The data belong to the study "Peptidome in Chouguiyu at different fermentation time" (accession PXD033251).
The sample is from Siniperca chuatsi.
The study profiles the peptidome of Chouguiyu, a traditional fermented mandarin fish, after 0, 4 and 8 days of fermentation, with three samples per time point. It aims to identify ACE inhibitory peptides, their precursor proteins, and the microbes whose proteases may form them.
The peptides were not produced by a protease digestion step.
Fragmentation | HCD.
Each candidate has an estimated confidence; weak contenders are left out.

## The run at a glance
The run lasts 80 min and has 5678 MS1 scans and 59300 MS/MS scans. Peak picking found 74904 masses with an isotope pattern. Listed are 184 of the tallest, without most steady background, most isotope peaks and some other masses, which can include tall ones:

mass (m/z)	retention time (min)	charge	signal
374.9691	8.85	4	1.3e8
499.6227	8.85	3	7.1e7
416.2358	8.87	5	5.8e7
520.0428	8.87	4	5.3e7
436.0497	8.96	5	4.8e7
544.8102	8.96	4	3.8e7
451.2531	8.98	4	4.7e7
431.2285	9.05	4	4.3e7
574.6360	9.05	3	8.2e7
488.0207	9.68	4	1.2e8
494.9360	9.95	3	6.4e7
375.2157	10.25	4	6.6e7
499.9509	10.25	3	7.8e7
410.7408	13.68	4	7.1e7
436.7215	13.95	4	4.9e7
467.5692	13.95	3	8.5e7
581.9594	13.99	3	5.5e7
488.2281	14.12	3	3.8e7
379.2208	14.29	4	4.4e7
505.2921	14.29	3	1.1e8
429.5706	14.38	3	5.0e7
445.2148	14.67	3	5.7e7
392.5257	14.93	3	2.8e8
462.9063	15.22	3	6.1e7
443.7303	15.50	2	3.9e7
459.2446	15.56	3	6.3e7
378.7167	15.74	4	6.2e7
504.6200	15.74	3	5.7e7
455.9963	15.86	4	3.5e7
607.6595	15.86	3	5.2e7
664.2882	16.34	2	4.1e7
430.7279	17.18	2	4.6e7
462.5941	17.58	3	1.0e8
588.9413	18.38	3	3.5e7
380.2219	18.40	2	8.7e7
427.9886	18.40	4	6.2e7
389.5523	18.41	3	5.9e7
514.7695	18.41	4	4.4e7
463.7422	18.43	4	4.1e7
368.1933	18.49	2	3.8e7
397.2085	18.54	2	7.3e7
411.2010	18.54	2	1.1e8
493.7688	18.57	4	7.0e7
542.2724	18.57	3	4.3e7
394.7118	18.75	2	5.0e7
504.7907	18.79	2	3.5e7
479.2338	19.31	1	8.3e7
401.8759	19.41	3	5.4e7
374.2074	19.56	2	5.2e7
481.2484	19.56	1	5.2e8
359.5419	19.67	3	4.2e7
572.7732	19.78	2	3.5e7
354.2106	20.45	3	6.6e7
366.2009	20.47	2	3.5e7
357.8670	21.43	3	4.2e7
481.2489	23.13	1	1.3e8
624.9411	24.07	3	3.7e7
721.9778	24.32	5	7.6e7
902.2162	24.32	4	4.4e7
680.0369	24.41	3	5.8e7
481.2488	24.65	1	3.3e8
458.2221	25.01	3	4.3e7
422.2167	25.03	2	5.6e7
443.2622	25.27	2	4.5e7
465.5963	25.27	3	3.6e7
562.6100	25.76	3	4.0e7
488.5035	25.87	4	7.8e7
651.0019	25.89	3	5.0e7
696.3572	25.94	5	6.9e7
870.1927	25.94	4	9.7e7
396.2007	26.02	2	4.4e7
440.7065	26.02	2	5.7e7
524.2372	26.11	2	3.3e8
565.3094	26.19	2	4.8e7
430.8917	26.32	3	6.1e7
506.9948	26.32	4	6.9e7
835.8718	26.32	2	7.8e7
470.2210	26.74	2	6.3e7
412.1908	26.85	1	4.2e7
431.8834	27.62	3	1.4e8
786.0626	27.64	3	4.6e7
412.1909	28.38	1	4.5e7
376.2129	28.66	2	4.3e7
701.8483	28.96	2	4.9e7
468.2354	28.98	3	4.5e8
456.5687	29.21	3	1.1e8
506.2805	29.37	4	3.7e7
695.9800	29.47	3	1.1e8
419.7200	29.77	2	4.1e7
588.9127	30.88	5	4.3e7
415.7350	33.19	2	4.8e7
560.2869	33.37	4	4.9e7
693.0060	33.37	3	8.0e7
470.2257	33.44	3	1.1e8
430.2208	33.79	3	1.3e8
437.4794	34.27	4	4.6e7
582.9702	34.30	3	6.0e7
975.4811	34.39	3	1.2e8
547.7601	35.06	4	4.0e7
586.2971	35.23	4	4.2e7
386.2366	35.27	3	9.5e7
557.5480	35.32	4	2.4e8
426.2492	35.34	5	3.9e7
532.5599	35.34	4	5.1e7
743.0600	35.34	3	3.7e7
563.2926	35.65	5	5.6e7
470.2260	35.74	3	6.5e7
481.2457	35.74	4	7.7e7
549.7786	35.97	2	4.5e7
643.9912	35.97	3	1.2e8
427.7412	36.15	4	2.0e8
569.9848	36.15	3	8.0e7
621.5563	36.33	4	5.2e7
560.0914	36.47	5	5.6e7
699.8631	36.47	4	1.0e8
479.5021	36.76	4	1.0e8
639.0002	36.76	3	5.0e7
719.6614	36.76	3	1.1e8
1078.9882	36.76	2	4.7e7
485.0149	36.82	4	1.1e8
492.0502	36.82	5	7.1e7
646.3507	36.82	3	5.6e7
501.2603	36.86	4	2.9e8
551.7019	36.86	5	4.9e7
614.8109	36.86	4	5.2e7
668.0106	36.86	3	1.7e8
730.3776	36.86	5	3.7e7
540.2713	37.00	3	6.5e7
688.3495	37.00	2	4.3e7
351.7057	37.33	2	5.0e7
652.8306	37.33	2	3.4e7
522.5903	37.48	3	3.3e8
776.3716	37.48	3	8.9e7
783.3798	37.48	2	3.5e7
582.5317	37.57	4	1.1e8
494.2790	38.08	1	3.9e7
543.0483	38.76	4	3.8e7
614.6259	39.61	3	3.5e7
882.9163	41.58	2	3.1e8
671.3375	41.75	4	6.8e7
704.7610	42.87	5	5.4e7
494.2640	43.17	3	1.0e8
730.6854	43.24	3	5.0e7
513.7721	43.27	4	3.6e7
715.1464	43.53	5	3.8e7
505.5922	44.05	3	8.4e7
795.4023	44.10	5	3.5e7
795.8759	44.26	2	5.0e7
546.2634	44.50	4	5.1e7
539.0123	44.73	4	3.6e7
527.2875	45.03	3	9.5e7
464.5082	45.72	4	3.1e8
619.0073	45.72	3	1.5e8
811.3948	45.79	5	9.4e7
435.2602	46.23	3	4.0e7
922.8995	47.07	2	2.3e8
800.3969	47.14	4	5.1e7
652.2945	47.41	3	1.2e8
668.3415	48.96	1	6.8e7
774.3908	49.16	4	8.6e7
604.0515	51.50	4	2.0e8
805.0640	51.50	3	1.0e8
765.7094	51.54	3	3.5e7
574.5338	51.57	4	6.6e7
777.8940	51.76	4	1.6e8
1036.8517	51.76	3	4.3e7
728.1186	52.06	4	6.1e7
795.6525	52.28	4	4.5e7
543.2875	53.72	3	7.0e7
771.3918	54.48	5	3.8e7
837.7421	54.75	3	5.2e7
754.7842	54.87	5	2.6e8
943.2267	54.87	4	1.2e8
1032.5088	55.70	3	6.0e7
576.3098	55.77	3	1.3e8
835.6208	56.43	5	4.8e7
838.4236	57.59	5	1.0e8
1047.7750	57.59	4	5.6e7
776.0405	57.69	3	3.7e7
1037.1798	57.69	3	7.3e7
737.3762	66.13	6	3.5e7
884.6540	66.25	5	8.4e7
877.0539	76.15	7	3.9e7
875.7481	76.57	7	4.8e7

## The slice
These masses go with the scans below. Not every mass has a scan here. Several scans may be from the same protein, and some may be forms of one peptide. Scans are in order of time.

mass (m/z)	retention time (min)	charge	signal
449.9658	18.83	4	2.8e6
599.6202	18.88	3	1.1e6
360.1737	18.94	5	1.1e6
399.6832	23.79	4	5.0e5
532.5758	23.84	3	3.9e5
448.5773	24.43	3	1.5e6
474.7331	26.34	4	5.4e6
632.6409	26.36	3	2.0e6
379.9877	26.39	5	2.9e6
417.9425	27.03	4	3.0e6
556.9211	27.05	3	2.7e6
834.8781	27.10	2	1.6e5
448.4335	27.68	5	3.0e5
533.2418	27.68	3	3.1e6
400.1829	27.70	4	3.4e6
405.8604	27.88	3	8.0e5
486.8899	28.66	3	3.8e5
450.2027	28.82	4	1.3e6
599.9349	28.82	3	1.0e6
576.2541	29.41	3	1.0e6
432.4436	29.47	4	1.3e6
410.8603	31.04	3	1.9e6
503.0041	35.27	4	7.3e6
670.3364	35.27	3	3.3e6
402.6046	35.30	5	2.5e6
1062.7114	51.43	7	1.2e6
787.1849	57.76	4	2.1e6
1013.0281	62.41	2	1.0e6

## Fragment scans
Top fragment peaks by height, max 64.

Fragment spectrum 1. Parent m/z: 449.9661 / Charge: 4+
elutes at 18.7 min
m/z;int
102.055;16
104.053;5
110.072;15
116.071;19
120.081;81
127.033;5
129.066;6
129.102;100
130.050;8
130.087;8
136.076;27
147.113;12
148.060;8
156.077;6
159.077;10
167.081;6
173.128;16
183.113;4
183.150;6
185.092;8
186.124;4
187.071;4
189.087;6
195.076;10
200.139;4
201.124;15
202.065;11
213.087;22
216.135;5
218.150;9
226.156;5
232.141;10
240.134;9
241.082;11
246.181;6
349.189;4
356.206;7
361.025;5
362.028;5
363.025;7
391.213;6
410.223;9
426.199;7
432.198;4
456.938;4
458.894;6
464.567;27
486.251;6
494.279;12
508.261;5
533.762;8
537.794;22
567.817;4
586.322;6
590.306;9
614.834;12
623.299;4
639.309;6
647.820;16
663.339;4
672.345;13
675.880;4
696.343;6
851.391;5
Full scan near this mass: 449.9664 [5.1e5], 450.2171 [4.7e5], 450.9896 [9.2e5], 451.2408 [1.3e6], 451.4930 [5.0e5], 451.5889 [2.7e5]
Peak identities: 147.11 = y1 +K | 218.15 = y2 +A | 349.19 = y3 +M | 486.25 = y4 +H | 851.39 = y7 +HNN | 426.20 = y7++ | 533.76 = y9++ +SK | 590.31 = y10++ +L | 647.82 = y11++ +D | 696.34 = y12++ +P | 464.57 = y12+++ | 129.10 = y1-H2O | 130.09 = y1-NH3 | 200.14 = y2-H2O | 201.12 = y2-NH3 | 639.31 = y11-NH3++ | 241.08 = b2-H2O | 102.06 = a1 | 104.05 = M immonium | 110.07 = H immonium | 120.08 = F immonium
First choice: EEFPDLSKHNNHMAK, 99%

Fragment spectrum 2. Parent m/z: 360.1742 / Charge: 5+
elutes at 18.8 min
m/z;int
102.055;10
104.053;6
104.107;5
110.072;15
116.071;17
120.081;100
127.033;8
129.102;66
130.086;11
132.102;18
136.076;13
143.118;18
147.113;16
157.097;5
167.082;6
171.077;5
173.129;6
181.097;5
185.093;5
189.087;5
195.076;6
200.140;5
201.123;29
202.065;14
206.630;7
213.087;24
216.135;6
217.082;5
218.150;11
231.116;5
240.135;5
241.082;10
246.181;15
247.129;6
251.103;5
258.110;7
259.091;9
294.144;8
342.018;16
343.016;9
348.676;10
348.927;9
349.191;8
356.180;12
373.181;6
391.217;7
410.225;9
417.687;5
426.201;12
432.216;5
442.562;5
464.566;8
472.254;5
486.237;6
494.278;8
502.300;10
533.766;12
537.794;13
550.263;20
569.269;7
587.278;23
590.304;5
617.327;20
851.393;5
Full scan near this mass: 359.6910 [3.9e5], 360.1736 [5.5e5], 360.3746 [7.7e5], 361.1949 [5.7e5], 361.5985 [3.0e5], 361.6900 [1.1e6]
The same neutral mass as scan 1, in a different charge state and at about the same time. The peaks in common include that scan's y1, y2, y3, y7, y7++, y9++, y10++ and y12+++.
Peak identities: 147.11 = y1 +K | 218.15 = y2 +A | 349.19 = y3 +M | 851.39 = y7 | 426.20 = y7++ | 533.77 = y9++ +SK | 356.18 = y9+++ | 590.30 = y10++ +L | 432.22 = y11+++ +D | 464.57 = y12+++ +P | 259.09 = b2 +EE | 129.10 = y1-H2O | 130.09 = y1-NH3 | 200.14 = y2-H2O | 201.12 = y2-NH3 | 417.69 = y7-NH3++ | 241.08 = b2-H2O | 102.06 = a1 | 104.05 = M immonium | 110.07 = H immonium | 120.08 = F immonium
First choice: EEFPDLSKHNNHMAK, 99%

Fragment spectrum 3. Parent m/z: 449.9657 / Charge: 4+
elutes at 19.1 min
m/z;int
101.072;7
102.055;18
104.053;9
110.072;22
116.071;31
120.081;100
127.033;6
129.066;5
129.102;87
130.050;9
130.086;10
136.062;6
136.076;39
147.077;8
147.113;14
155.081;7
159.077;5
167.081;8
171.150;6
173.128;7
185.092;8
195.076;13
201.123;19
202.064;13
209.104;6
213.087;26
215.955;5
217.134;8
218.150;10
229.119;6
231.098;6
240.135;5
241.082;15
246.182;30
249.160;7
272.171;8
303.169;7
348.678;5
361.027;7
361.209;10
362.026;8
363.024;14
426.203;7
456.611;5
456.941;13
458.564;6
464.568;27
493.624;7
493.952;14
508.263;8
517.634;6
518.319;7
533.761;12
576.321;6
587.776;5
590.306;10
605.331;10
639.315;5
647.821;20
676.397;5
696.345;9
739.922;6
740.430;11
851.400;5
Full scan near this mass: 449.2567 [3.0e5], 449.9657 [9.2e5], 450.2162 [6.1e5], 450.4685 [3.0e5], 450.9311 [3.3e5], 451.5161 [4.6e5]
Same neutral mass as scan 2, at another charge and at about the same time. The peaks in common include that scan's y1, y2, y7, y7++, y9++, y10++ and y12+++.
Peak identities: 147.11 = y1 +K | 218.15 = y2 +A | 851.40 = y7 | 426.20 = y7++ | 533.76 = y9++ +SK | 590.31 = y10++ +L | 647.82 = y11++ +D | 696.35 = y12++ +P | 464.57 = y12+++ | 348.68 = y12++++ | 129.10 = y1-H2O | 130.09 = y1-NH3 | 201.12 = y2-NH3 | 639.32 = y11-NH3++ | 241.08 = b2-H2O | 102.06 = a1 | 231.10 = a2 | 104.05 = M immonium | 110.07 = H immonium | 120.08 = F immonium
First choice: EEFPDLSKHNNHMAK, 99%

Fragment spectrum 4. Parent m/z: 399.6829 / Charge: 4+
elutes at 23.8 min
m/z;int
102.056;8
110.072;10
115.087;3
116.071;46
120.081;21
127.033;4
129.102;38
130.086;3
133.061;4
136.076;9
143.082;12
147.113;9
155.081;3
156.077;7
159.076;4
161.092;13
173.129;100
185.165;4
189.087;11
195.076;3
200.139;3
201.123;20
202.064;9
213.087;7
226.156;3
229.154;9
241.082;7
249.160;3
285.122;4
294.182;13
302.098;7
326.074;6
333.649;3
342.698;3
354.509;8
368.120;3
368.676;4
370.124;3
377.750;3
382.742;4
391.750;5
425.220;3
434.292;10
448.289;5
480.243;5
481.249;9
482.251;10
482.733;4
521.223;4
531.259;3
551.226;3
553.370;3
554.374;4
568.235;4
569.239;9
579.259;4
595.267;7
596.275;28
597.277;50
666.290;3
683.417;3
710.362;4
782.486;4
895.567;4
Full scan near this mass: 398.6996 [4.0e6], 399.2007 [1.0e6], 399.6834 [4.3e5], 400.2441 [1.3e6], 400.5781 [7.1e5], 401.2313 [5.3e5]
Peak identities: 156.08 = y1 +H | 521.22 = y4 +HNN | 368.68 = y6++ +SK | 425.22 = y7++ +L | 482.73 = y8++ +D | 531.26 = y9++ +P | 354.51 = y9+++ | 596.28 = y10-NH3++ | 241.08 = b2-H2O | 370.12 = b3-H2O | 102.06 = a1 | 110.07 = H immonium | 120.08 = F immonium
First choice: EEEFPDLSKHNNH, 99%

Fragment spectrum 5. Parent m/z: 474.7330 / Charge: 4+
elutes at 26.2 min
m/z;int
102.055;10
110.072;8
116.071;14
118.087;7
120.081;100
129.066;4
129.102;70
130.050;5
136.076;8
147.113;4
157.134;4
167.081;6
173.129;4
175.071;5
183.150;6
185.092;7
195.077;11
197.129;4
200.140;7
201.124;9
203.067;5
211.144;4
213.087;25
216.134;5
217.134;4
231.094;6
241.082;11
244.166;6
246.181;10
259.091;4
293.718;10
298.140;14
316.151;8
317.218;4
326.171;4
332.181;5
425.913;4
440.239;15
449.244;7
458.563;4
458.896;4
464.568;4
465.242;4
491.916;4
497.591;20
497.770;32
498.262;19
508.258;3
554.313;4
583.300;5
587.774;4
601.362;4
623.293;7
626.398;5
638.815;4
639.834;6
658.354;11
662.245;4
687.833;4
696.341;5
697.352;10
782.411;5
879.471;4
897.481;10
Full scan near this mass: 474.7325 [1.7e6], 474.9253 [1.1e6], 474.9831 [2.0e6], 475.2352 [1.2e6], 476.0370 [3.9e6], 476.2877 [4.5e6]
Relative to scan 1, this peptide measures about 99.07 Da heavier. Moved by the same mass, divided by the ion's charge: scan 1's y1 to 246.18 (y2 here), y2 to 317.22 (y3 here), y9++ to 583.30 (y10++ here), y10++ to 639.83 (y11++ here), y11++ to 697.35 (y12++ here).
Peak identities: 118.09 = y1 +V | 246.18 = y2 +K | 317.22 = y3 +A | 583.30 = y10++ | 639.83 = y11++ +L | 697.35 = y12++ +D | 465.24 = y12+++ | 497.59 = y13+++ +P | 259.09 = b2 +EE | 241.08 = b2-H2O | 102.06 = a1 | 231.09 = a2 | 298.14 = int DLS-H2O | 316.15 = int DLS | 326.17 = int PDL | 110.07 = H immonium | 120.08 = F immonium
First choice: EEFPDLSKHNNHMAKV, 99%

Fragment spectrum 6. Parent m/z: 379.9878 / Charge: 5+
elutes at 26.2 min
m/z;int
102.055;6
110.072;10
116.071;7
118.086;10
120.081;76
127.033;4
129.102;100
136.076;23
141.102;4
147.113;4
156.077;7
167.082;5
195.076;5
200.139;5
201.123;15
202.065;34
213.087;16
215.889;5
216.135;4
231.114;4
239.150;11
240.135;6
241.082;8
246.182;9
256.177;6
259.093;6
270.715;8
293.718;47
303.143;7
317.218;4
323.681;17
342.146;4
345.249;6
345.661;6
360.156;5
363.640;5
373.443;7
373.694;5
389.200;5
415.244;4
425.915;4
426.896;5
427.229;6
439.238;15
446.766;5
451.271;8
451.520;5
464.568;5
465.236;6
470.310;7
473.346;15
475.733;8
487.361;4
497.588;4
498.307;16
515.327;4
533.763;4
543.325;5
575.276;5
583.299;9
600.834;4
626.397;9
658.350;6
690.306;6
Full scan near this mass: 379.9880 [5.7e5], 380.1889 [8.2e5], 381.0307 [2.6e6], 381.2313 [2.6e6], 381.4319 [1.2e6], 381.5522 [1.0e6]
The same neutral mass as scan 5, in a different charge state and at about the same time. The peaks in common include scan 5's b2, y1, y2, y3, y10++, y12+++ and y13+++.
Peak identities: 118.09 = y1 +V | 246.18 = y2 +K | 317.22 = y3 +A | 475.73 = y8++ | 583.30 = y10++ +SK | 389.20 = y10+++ | 426.90 = y11+++ +L | 465.24 = y12+++ +D | 497.59 = y13+++ +P | 259.09 = b2 +EE | 241.08 = b2-H2O | 102.06 = a1 | 360.16 = int FPD | 110.07 = H immonium | 120.08 = F immonium | 427.23 = y11+++ 13C
First choice: EEFPDLSKHNNHMAKV, 99%

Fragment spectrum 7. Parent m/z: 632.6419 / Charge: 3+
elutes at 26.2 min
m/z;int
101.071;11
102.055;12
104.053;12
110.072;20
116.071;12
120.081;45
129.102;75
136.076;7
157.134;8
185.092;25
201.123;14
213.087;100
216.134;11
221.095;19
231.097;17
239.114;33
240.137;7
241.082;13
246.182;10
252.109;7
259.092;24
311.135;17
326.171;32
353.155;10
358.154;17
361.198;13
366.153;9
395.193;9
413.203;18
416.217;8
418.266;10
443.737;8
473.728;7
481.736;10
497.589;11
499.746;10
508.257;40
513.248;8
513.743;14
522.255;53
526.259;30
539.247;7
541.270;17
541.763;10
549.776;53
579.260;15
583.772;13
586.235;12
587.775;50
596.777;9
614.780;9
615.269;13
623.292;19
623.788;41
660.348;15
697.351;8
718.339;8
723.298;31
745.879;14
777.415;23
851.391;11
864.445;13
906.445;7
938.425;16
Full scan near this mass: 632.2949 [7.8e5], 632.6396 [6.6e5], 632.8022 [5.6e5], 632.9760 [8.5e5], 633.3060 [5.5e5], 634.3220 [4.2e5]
Same neutral mass as scan 5, at another charge and at about the same time. The peaks in common include that scan's b2, y2, y12++ and y13+++.
Peak identities: 246.18 = y2 +KV | 697.35 = y12++ | 745.88 = y13++ +P | 497.59 = y13+++ | 259.09 = b2 +EE | 473.73 = b8++ | 241.08 = b2-H2O | 102.06 = a1 | 231.10 = a2 | 104.05 = M immonium | 110.07 = H immonium | 120.08 = F immonium
First choice: EEFPDLSKHNNHMAKV, 90%

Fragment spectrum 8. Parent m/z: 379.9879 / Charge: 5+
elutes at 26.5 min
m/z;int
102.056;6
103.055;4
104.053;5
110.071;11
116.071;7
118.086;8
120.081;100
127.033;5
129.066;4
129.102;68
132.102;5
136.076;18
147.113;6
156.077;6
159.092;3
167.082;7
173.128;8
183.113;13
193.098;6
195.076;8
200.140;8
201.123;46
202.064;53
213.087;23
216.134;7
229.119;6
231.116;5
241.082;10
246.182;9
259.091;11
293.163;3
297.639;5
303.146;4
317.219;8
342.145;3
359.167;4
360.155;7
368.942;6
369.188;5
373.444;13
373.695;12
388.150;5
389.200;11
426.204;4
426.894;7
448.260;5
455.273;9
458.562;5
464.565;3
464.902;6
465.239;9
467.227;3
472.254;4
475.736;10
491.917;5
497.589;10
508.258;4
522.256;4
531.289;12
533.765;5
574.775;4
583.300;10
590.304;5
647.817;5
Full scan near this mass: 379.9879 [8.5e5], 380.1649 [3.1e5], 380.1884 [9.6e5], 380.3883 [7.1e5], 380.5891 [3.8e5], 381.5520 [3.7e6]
Same neutral mass as scan 5, at another charge and at about the same time. Recurring here: scan 5's b2, y1, y2, y3, y10++, y12+++ and y13+++.
Peak identities: 118.09 = y1 +V | 246.18 = y2 +K | 317.22 = y3 +A | 448.26 = y4 +M | 293.16 = y5++ +H | 475.74 = y8++ +HNN | 583.30 = y10++ +SK | 389.20 = y10+++ | 426.89 = y11+++ +L | 465.24 = y12+++ +D | 497.59 = y13+++ +P | 259.09 = b2 +EE | 467.23 = y8-NH3++ | 241.08 = b2-H2O | 388.15 = b3-H2O | 102.06 = a1 | 360.16 = int FPD | 104.05 = M immonium | 110.07 = H immonium | 120.08 = F immonium
First choice: EEFPDLSKHNNHMAKV, 99%

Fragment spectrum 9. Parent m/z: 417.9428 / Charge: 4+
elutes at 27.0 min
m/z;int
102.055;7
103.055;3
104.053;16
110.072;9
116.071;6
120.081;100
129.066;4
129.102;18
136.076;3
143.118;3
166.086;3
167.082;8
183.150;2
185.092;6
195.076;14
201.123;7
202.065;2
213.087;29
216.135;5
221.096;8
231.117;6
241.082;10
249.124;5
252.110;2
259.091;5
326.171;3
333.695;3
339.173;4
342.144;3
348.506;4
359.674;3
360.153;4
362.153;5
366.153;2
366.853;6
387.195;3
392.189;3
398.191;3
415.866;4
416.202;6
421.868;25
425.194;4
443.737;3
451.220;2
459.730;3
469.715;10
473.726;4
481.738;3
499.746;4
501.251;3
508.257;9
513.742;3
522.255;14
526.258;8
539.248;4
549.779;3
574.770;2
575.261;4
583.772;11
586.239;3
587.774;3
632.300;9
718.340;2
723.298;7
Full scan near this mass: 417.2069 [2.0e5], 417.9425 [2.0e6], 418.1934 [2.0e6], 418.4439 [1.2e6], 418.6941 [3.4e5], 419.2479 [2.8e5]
Compared with scan 3, the neutral mass is about 128.09 Da lighter. Shifted by that mass, divided by the ion's charge: scan 3's y7 to 723.30 (y6 here), y7++ to 362.15 (y6++ here), y9++ to 469.72 (y8++ here), y10++ to 526.26 (y9++ here), y11++ to 583.77 (y10++ here).
Peak identities: 221.10 = y2 +MA | 586.24 = y5 +NNH | 723.30 = y6 +H | 362.15 = y6++ | 469.72 = y8++ +SK | 526.26 = y9++ +L | 583.77 = y10++ +D | 632.30 = y11++ +P | 421.87 = y11+++ | 259.09 = b2 +EE | 473.73 = b8++ | 574.77 = y10-H2O++ | 575.26 = y10-NH3++ | 241.08 = b2-H2O | 102.06 = a1 | 185.09 = int PD-CO | 201.12 = int LS | 213.09 = int PD | 216.14 = int SK | 252.11 = int HN | 326.17 = int PDL | 360.15 = int FPD | 366.15 = int HNN | 104.05 = M immonium | 110.07 = H immonium | 120.08 = F immonium
First choice: EEFPDLSKHNNHMA, 99%

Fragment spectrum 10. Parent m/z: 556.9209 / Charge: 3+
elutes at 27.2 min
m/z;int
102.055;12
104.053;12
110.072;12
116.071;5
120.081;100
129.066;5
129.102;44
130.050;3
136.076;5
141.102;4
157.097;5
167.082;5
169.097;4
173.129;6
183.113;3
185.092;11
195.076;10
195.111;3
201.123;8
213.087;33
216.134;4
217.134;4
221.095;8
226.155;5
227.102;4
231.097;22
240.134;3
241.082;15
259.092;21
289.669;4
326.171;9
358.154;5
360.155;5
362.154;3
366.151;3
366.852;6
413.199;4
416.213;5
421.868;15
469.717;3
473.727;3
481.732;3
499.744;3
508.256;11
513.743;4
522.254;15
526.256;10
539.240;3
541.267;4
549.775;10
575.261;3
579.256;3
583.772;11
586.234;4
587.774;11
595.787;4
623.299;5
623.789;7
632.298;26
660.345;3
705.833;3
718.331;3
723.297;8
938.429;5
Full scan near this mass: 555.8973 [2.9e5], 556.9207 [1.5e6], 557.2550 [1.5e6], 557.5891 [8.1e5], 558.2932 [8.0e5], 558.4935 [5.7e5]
The same neutral mass as scan 9, at another charge and at about the same time. Recurring here: scan 9's y5, y6, y6++, y8++, y9++, y10++, y11++ and y11+++.
Peak identities: 221.10 = y2 +MA | 358.15 = y3 +H | 586.23 = y5 +NN | 723.30 = y6 +H | 362.15 = y6++ | 938.43 = y8 +SK | 469.72 = y8++ | 526.26 = y9++ +L | 583.77 = y10++ +D | 632.30 = y11++ +P | 421.87 = y11+++ | 705.83 = y12++ +F | 259.09 = b2 +EE | 473.73 = b8++ | 575.26 = y10-NH3++ | 623.30 = y11-H2O++ | 623.79 = y11-NH3++ | 241.08 = b2-H2O | 102.06 = a1 | 231.10 = a2 | 173.13 = int LS-CO | 183.11 = int LS-H2O | 185.09 = int PD-CO | 201.12 = int LS | 213.09 = int PD | 216.13 = int SK | 326.17 = int PDL | 360.16 = int FPD | 366.15 = int HNN | 104.05 = M immonium | 110.07 = H immonium | 120.08 = F immonium
First choice: EEFPDLSKHNNHMA, 99%

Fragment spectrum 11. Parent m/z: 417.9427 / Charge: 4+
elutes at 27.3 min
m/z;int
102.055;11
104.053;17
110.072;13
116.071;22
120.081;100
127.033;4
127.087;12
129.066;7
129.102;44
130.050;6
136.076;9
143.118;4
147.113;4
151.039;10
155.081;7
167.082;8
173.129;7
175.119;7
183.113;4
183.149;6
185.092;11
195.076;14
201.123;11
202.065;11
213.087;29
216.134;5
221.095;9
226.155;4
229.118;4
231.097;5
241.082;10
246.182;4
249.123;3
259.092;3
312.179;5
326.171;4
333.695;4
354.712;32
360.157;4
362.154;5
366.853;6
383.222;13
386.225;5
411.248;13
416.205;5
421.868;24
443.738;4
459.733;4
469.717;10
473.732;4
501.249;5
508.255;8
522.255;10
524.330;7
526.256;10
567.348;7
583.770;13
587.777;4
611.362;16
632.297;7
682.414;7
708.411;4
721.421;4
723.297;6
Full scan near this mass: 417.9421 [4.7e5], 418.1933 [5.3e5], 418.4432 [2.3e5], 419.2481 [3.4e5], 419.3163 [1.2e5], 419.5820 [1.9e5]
Same precursor as scan 9 and at about the same time. Recurring here: scan 9's y2, y6, y6++, y8++, y9++, y10++, y11++ and y11+++.
Peak identities: 221.10 = y2 +MA | 723.30 = y6 | 362.15 = y6++ | 469.72 = y8++ +SK | 526.26 = y9++ +L | 583.77 = y10++ +D | 632.30 = y11++ +P | 421.87 = y11+++ | 259.09 = b2 +EE | 473.73 = b8++ | 241.08 = b2-H2O | 102.06 = a1 | 231.10 = a2 | 326.17 = int PDL | 360.16 = int FPD | 104.05 = M immonium | 110.07 = H immonium | 120.08 = F immonium
First choice: EEFPDLSKHNNHMA, 99%

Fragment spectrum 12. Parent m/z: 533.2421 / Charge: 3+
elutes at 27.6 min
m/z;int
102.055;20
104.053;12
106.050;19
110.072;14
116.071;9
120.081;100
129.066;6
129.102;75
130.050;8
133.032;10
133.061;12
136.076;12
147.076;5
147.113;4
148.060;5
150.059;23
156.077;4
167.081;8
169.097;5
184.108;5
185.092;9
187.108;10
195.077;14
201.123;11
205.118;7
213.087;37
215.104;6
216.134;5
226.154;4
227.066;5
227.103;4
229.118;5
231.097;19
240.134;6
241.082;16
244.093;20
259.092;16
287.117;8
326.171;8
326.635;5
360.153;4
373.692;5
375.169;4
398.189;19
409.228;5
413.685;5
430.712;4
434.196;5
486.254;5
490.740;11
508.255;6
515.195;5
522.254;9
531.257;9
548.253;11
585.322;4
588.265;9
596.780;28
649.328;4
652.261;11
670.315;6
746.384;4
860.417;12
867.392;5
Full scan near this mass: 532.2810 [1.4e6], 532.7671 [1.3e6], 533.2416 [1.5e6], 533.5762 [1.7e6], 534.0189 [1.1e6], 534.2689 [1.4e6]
Compared with scan 10, the neutral mass is about 71.04 Da lighter. Recurring here: that scan's b2. Shifted by that mass, divided by the ion's charge: that scan's y2 to 150.06 (y1 here), y3 to 287.12 (y2 here), y6 to 652.26 (y5 here), y6++ to 326.64 (y5++ here), y8 to 867.39 (y7 here).
Peak identities: 150.06 = y1 +M | 287.12 = y2 +H | 652.26 = y5 +HNN | 326.64 = y5++ | 867.39 = y7 +SK | 434.20 = y7++ | 490.74 = y8++ +L | 548.25 = y9++ +D | 596.78 = y10++ +P | 398.19 = y10+++ | 670.32 = y11++ +F | 259.09 = b2 +EE | 588.27 = y10-NH3++ | 241.08 = b2-H2O | 102.06 = a1 | 231.10 = a2 | 185.09 = int PD-CO | 201.12 = int LS | 213.09 = int PD | 216.13 = int SK | 229.12 = int DL | 326.17 = int PDL | 360.15 = int FPD | 104.05 = M immonium | 110.07 = H immonium | 120.08 = F immonium
First choice: EEFPDLSKHNNHM, 99%

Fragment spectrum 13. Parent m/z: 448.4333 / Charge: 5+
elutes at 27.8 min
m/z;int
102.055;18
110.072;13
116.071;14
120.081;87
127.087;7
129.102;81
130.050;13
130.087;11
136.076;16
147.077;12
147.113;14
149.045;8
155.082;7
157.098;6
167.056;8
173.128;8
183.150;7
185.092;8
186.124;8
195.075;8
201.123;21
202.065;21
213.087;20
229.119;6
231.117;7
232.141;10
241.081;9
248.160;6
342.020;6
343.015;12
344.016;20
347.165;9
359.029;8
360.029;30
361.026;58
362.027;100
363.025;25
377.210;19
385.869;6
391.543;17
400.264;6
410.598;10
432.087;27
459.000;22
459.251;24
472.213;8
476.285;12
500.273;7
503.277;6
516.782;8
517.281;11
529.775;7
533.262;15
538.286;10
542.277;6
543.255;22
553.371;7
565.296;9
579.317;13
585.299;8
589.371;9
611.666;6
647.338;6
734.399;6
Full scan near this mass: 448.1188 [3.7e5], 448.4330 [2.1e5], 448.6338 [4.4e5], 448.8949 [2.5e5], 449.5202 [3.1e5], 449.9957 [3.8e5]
Against scan 8, this peptide measures about 342.23 Da heavier. Shifted by that mass, divided by the ion's charge: that scan's y10+++ to 503.28 (y13+++ here), y12+++ to 579.32 (y15+++ here), y13+++ to 611.67 (y16+++ here).
Peak identities: 147.11 = y1 +K | 248.16 = y2 +T | 503.28 = y13+++ | 579.32 = y15+++ +DL | 611.67 = y16+++ +P | 129.10 = y1-H2O | 130.09 = y1-NH3 | 116.07 = y2-NH3++ | 241.08 = b2-H2O | 102.06 = a1 | 110.07 = H immonium | 120.08 = F immonium
First choice: EEFPDLSKHNNHMAKVLTK, 80% / something unlisted, 20%

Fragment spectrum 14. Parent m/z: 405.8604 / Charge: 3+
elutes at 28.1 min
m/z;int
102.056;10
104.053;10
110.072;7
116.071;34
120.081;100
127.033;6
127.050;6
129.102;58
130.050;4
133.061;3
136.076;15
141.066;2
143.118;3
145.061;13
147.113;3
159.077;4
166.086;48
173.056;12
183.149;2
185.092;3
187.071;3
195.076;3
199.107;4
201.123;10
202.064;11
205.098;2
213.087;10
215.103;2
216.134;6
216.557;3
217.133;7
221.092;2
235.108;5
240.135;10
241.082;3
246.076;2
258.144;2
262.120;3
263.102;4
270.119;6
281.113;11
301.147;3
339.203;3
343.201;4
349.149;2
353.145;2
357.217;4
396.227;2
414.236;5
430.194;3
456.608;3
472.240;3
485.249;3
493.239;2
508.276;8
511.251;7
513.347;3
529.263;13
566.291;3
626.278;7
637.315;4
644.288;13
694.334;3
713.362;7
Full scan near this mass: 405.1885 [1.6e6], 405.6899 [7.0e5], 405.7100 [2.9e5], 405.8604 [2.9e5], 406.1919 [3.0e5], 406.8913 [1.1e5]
Peak identities: -
First choice: unassigned

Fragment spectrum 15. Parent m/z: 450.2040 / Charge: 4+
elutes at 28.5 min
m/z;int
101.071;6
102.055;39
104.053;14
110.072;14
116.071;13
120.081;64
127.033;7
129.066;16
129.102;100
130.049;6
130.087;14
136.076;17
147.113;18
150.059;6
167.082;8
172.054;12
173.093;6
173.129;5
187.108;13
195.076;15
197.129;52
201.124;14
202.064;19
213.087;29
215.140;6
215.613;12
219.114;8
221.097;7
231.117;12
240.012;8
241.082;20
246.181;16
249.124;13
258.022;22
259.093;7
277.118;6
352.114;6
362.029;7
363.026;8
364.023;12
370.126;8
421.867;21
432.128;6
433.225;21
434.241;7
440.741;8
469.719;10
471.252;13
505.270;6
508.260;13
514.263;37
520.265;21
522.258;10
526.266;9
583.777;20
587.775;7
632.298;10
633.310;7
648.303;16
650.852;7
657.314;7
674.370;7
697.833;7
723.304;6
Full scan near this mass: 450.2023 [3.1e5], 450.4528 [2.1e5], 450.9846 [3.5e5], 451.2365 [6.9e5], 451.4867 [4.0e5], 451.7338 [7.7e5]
Relative to scan 9, this peptide measures about 129.04 Da heavier. Recurring here: scan 9's b2, y2, y6, y8++, y9++, y10++, y11++ and y11+++.
Peak identities: 221.10 = y2 +MA | 723.30 = y6 | 469.72 = y8++ +SK | 526.27 = y9++ +L | 583.78 = y10++ +D | 632.30 = y11++ +P | 421.87 = y11+++ | 259.09 = b2 +EE | 241.08 = b2-H2O | 370.13 = b3-H2O | 102.06 = a1 | 104.05 = M immonium | 110.07 = H immonium | 120.08 = F immonium
First choice: EEEFPDLSKHNNHMA, 99%

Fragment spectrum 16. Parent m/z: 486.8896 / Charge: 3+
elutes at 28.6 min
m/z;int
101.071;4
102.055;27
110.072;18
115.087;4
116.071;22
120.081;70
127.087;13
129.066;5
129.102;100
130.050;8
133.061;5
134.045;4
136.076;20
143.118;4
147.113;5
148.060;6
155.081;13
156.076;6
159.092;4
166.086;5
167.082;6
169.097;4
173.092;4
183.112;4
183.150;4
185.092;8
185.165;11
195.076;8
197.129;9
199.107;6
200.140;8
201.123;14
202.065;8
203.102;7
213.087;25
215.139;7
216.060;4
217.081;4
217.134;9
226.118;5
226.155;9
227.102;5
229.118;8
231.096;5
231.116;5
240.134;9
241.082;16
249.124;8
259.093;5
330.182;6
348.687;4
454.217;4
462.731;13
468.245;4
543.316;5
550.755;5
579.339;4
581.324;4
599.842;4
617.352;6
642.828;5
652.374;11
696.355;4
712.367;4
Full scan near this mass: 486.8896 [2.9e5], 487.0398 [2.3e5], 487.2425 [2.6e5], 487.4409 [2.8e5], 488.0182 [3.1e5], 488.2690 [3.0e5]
Peak identities: 133.06 = y1 +N | 712.37 = y6 | 462.73 = y8++ +PD | 259.09 = b2 +EE | 454.22 = y8-NH3++ | 241.08 = b2-H2O | 102.06 = a1 | 231.10 = a2 | 110.07 = H immonium | 120.08 = F immonium
First choice: EEEFPDLSKHNN, 90%

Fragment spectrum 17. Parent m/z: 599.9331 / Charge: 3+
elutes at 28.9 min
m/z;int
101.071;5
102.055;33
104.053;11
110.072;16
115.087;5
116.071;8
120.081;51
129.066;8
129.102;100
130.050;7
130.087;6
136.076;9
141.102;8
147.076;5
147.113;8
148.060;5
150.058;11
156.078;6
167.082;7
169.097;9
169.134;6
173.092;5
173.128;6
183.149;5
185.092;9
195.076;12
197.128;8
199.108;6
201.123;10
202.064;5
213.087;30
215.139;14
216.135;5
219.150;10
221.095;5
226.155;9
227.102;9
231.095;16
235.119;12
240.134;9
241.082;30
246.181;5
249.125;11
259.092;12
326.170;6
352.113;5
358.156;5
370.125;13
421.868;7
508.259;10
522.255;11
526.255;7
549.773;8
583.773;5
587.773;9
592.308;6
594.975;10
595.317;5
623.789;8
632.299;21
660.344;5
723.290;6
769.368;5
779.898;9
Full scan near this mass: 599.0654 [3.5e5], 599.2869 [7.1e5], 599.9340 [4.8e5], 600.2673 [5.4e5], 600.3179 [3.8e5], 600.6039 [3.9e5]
Same neutral mass as scan 15, in a different charge state and at about the same time. The peaks in common include that scan's b2, y2, y6, y9++, y10++ and y11++.
Peak identities: 221.10 = y2 +MA | 358.16 = y3 +H | 723.29 = y6 +HNN | 526.26 = y9++ +LSK | 583.77 = y10++ +D | 632.30 = y11++ +P | 259.09 = b2 +EE | 623.79 = y11-NH3++ | 241.08 = b2-H2O | 370.13 = b3-H2O | 102.06 = a1 | 231.10 = a2 | 326.17 = int PDL | 104.05 = M immonium | 110.07 = H immonium | 120.08 = F immonium
First choice: EEEFPDLSKHNNHMA, 99%

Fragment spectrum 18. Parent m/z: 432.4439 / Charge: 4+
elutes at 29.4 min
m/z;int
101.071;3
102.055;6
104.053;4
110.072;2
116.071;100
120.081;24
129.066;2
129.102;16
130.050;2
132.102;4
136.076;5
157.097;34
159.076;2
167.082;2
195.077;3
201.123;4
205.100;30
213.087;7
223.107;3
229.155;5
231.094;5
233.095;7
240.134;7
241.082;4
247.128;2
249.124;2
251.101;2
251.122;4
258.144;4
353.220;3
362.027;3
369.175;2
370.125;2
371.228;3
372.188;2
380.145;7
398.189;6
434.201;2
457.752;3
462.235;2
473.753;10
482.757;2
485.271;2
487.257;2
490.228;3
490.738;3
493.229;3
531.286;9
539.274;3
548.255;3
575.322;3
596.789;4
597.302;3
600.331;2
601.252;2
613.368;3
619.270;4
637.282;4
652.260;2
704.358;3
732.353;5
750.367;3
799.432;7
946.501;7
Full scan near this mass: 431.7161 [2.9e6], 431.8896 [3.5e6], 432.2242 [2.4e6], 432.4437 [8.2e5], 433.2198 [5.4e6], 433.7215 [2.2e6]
Relative to scan 17, this peptide measures about 71.03 Da lighter. Shifted by that mass, divided by the ion's charge: scan 17's y6 to 652.26 (y5 here), y9++ to 490.74 (y8++ here), y10++ to 548.26 (y9++ here), y11++ to 596.79 (y10++ here).
Peak identities: 652.26 = y5 | 434.20 = y7++ +SK | 490.74 = y8++ +L | 548.26 = y9++ +D | 596.79 = y10++ +P | 398.19 = y10+++ | 490.23 = y12+++ +EF | 241.08 = b2-H2O | 370.13 = b3-H2O | 102.06 = a1 | 231.09 = a2 | 104.05 = M immonium | 110.07 = H immonium | 120.08 = F immonium
First choice: EEEFPDLSKHNNHM, 90%

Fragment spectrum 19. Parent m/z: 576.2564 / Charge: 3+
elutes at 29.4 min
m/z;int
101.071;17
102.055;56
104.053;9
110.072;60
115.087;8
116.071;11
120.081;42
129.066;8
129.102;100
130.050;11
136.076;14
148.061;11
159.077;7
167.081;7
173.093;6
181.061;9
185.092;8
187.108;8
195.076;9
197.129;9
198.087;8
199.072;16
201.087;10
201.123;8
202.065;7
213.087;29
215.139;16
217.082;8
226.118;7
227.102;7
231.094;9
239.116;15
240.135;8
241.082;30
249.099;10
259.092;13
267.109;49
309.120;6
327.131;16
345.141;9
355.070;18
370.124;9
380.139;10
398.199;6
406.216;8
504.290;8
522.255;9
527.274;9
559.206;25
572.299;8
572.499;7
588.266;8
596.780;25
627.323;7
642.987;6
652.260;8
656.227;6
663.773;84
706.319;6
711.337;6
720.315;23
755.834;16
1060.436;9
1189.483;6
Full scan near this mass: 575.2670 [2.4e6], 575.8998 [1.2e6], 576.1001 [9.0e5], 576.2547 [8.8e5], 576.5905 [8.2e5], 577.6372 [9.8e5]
Relative to scan 17, the neutral mass is about 71.03 Da lighter. The peaks in common include that scan's b2. Moved by the same mass, divided by the ion's charge: that scan's y6 to 652.26 (y5 here), y11++ to 596.78 (y10++ here).
Peak identities: 201.09 = y3++ +NHM | 652.26 = y5 +HN | 596.78 = y10++ | 259.09 = b2 +EE | 588.27 = y10-NH3++ | 241.08 = b2-H2O | 370.12 = b3-H2O | 102.06 = a1 | 231.09 = a2 | 104.05 = M immonium | 110.07 = H immonium | 120.08 = F immonium
First choice: EEEFPDLSKHNNHM, 90%

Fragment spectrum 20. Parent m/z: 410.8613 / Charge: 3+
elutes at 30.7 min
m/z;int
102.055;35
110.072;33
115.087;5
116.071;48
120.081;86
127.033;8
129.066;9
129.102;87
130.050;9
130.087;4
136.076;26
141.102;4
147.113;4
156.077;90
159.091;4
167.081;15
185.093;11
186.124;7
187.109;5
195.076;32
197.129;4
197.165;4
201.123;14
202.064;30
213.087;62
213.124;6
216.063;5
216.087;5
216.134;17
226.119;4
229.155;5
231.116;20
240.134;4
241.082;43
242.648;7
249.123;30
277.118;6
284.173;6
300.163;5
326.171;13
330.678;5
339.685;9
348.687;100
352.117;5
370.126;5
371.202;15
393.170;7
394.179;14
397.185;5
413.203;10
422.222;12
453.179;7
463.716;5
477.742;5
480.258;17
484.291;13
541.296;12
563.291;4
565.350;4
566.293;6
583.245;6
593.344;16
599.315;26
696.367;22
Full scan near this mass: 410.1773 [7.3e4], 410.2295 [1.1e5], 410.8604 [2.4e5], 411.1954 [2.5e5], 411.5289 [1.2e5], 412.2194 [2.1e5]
Against scan 4, this peptide measures about 365.14 Da lighter. Recurring here: scan 4's y1. Moved by the same mass, divided by the ion's charge: scan 4's y7++ to 242.65 (y4++ here), y8++ to 300.16 (y5++ here), y9++ to 348.69 (y6++ here).
Peak identities: 156.08 = y1 +H | 284.17 = y2 +K | 371.20 = y3 +S | 484.29 = y4 +L | 242.65 = y4++ | 599.32 = y5 +D | 300.16 = y5++ | 696.37 = y6 +P | 348.69 = y6++ | 422.22 = y7++ +F | 339.69 = y6-H2O++ | 477.74 = y8-H2O++ | 241.08 = b2-H2O | 370.13 = b3-H2O | 102.06 = a1 | 185.09 = int PD-CO | 201.12 = int LS | 213.09 = int PD | 216.13 = int SK | 249.12 = int EF-CO | 277.12 = int EF | 326.17 = int PDL | 413.20 = int PDLS | 541.30 = int PDLSK | 110.07 = H immonium | 120.08 = F immonium
First choice: EEEFPDLSKH, 99%

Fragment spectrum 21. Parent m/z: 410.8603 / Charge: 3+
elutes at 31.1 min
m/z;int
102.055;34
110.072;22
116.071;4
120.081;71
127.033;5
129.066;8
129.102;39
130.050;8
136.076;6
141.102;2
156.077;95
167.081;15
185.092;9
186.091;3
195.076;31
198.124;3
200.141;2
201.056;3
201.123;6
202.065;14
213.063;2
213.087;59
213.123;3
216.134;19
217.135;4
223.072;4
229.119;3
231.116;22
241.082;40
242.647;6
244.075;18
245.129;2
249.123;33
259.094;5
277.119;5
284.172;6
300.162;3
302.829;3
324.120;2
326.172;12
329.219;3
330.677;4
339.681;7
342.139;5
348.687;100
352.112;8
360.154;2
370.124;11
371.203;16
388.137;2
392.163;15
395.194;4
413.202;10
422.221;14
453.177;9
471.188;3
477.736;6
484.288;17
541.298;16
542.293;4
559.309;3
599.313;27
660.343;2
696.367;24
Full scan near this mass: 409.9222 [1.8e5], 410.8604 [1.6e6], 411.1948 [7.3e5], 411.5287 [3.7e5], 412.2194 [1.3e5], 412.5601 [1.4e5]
The same precursor as scan 20 and at about the same time. Shared peaks include that scan's y3, y4, y4++, y5, y5++, y6, y6++ and y7++.
Peak identities: 156.08 = y1 +H | 284.17 = y2 +K | 371.20 = y3 +S | 484.29 = y4 +L | 242.65 = y4++ | 599.31 = y5 +D | 300.16 = y5++ | 696.37 = y6 +P | 348.69 = y6++ | 422.22 = y7++ +F | 259.09 = b2 +EE | 388.14 = b3 +E | 339.68 = y6-H2O++ | 477.74 = y8-H2O++ | 241.08 = b2-H2O | 370.12 = b3-H2O | 102.06 = a1 | 185.09 = int PD-CO | 198.12 = int SK-H2O | 201.12 = int LS | 213.09 = int PD | 216.13 = int SK | 217.14 = int FP-CO | 229.12 = int DL | 245.13 = int FP | 249.12 = int EF-CO | 277.12 = int EF | 326.17 = int PDL | 329.22 = int LSK | 360.15 = int FPD | 413.20 = int PDLS | 541.30 = int PDLSK | 110.07 = H immonium | 120.08 = F immonium
First choice: EEEFPDLSKH, 99%

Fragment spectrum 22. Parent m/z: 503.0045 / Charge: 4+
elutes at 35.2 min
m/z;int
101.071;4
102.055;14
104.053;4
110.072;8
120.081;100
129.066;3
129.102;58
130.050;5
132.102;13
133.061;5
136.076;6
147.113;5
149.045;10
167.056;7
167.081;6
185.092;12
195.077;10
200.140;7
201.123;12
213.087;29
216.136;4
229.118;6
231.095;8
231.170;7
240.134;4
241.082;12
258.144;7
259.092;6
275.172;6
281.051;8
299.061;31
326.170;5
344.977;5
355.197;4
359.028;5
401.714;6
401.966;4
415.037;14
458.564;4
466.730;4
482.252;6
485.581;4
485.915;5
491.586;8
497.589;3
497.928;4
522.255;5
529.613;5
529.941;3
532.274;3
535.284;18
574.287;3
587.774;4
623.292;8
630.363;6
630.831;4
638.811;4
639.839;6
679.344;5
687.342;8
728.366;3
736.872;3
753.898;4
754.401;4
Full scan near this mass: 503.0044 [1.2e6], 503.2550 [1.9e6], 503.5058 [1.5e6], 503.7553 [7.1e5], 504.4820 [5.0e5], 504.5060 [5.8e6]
Relative to scan 7, this peptide measures about 113.09 Da heavier. Recurring here: that scan's b2. Shifted by that mass, divided by the ion's charge: that scan's y12++ to 753.90 (y13++ here), y13+++ to 535.28 (y14+++ here).
Peak identities: 132.10 = y1 +L | 231.17 = y2 +V | 532.27 = y9++ | 639.84 = y11++ +SK | 753.90 = y13++ +DL | 535.28 = y14+++ +P | 401.71 = y14++++ | 259.09 = b2 +EE | 630.83 = y11-H2O++ | 241.08 = b2-H2O | 102.06 = a1 | 231.10 = a2 | 326.17 = int PDL | 104.05 = M immonium | 110.07 = H immonium | 120.08 = F immonium | 401.97 = y14++++ 13C | 754.40 = y13++ 13C
First choice: EEFPDLSKHNNHMAKVL, 90%

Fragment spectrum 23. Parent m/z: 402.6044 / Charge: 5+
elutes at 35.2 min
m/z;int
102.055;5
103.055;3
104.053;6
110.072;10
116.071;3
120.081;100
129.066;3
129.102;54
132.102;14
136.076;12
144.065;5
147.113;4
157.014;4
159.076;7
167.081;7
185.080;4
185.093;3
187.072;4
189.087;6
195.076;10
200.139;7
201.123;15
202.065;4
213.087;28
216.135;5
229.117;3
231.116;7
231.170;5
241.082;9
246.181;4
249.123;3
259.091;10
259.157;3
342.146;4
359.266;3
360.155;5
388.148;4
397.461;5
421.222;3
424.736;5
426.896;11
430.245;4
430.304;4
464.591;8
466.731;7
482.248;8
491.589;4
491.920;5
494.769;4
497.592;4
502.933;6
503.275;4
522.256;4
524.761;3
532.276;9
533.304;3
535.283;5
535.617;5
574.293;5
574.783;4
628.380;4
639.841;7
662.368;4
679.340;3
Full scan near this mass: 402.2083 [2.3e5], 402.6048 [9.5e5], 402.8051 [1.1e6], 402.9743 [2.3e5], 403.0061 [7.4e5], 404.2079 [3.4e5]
The same neutral mass as scan 22, at another charge and at about the same time. Shared peaks include that scan's b2, y1, y2, y9++, y11++ and y14+++.
Peak identities: 132.10 = y1 +L | 231.17 = y2 +V | 359.27 = y3 +K | 430.30 = y4 +A | 532.28 = y9++ | 639.84 = y11++ +SK | 426.90 = y11+++ | 464.59 = y12+++ +L | 502.93 = y13+++ +D | 535.28 = y14+++ +P | 259.09 = b2 +EE | 241.08 = b2-H2O | 388.15 = b3-H2O | 102.06 = a1 | 185.09 = int PD-CO | 200.14 = int AK | 201.12 = int LS | 213.09 = int PD | 216.14 = int SK | 229.12 = int DL | 360.16 = int FPD | 104.05 = M immonium | 110.07 = H immonium | 120.08 = F immonium | 535.62 = y14+++ 13C
First choice: EEFPDLSKHNNHMAKVL, 99%

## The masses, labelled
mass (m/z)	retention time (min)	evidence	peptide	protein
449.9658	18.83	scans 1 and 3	EEFPDLSKHNNHMAK	creatine kinase (C7ASM1)
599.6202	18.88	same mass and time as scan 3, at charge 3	EEFPDLSKHNNHMAK	creatine kinase (C7ASM1)
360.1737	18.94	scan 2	EEFPDLSKHNNHMAK	creatine kinase (C7ASM1)
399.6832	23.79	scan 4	EEEFPDLSKHNNH	creatine kinase (C7ASM1)
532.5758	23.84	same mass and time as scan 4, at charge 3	EEEFPDLSKHNNH	creatine kinase (C7ASM1)
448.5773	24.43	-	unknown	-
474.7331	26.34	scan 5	EEFPDLSKHNNHMAKV	creatine kinase (C7ASM1)
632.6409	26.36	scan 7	EEFPDLSKHNNHMAKV	creatine kinase (C7ASM1)
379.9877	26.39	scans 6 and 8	EEFPDLSKHNNHMAKV	creatine kinase (C7ASM1)
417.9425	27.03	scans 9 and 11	EEFPDLSKHNNHMA	creatine kinase (C7ASM1)
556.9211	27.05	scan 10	EEFPDLSKHNNHMA	creatine kinase (C7ASM1)
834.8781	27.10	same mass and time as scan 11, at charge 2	EEFPDLSKHNNHMA	creatine kinase (C7ASM1)
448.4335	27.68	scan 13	EEFPDLSKHNNHMAKVLTK (uncertain)	creatine kinase (C7ASM1), if the peptide is right
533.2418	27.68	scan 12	EEFPDLSKHNNHM	creatine kinase (C7ASM1)
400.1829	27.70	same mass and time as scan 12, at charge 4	EEFPDLSKHNNHM	creatine kinase (C7ASM1)
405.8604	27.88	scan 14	unknown	-
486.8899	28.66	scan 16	EEEFPDLSKHNN	creatine kinase (C7ASM1)
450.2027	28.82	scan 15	EEEFPDLSKHNNHMA	creatine kinase (C7ASM1)
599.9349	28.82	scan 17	EEEFPDLSKHNNHMA	creatine kinase (C7ASM1)
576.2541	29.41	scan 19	EEEFPDLSKHNNHM	creatine kinase (C7ASM1)
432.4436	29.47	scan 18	EEEFPDLSKHNNHM	creatine kinase (C7ASM1)
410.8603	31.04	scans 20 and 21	EEEFPDLSKH	creatine kinase (C7ASM1)
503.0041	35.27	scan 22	EEFPDLSKHNNHMAKVL	creatine kinase (C7ASM1)
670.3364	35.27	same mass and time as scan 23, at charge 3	EEFPDLSKHNNHMAKVL	creatine kinase (C7ASM1)
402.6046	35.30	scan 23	EEFPDLSKHNNHMAKVL	creatine kinase (C7ASM1)
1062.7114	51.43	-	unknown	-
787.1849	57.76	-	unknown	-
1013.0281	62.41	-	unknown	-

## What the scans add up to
- Scans 1, 2, 3, 4, 5, 6, 7, 8, 9, 10, 11, 12, 15, 16, 17, 18, 19, 20, 21, 22 and 23: 10 peptides of creatine kinase (C7ASM1, Siniperca chuatsi). These scans cover residues 17-34 of its 381 residues. Scan 13 may belong here too.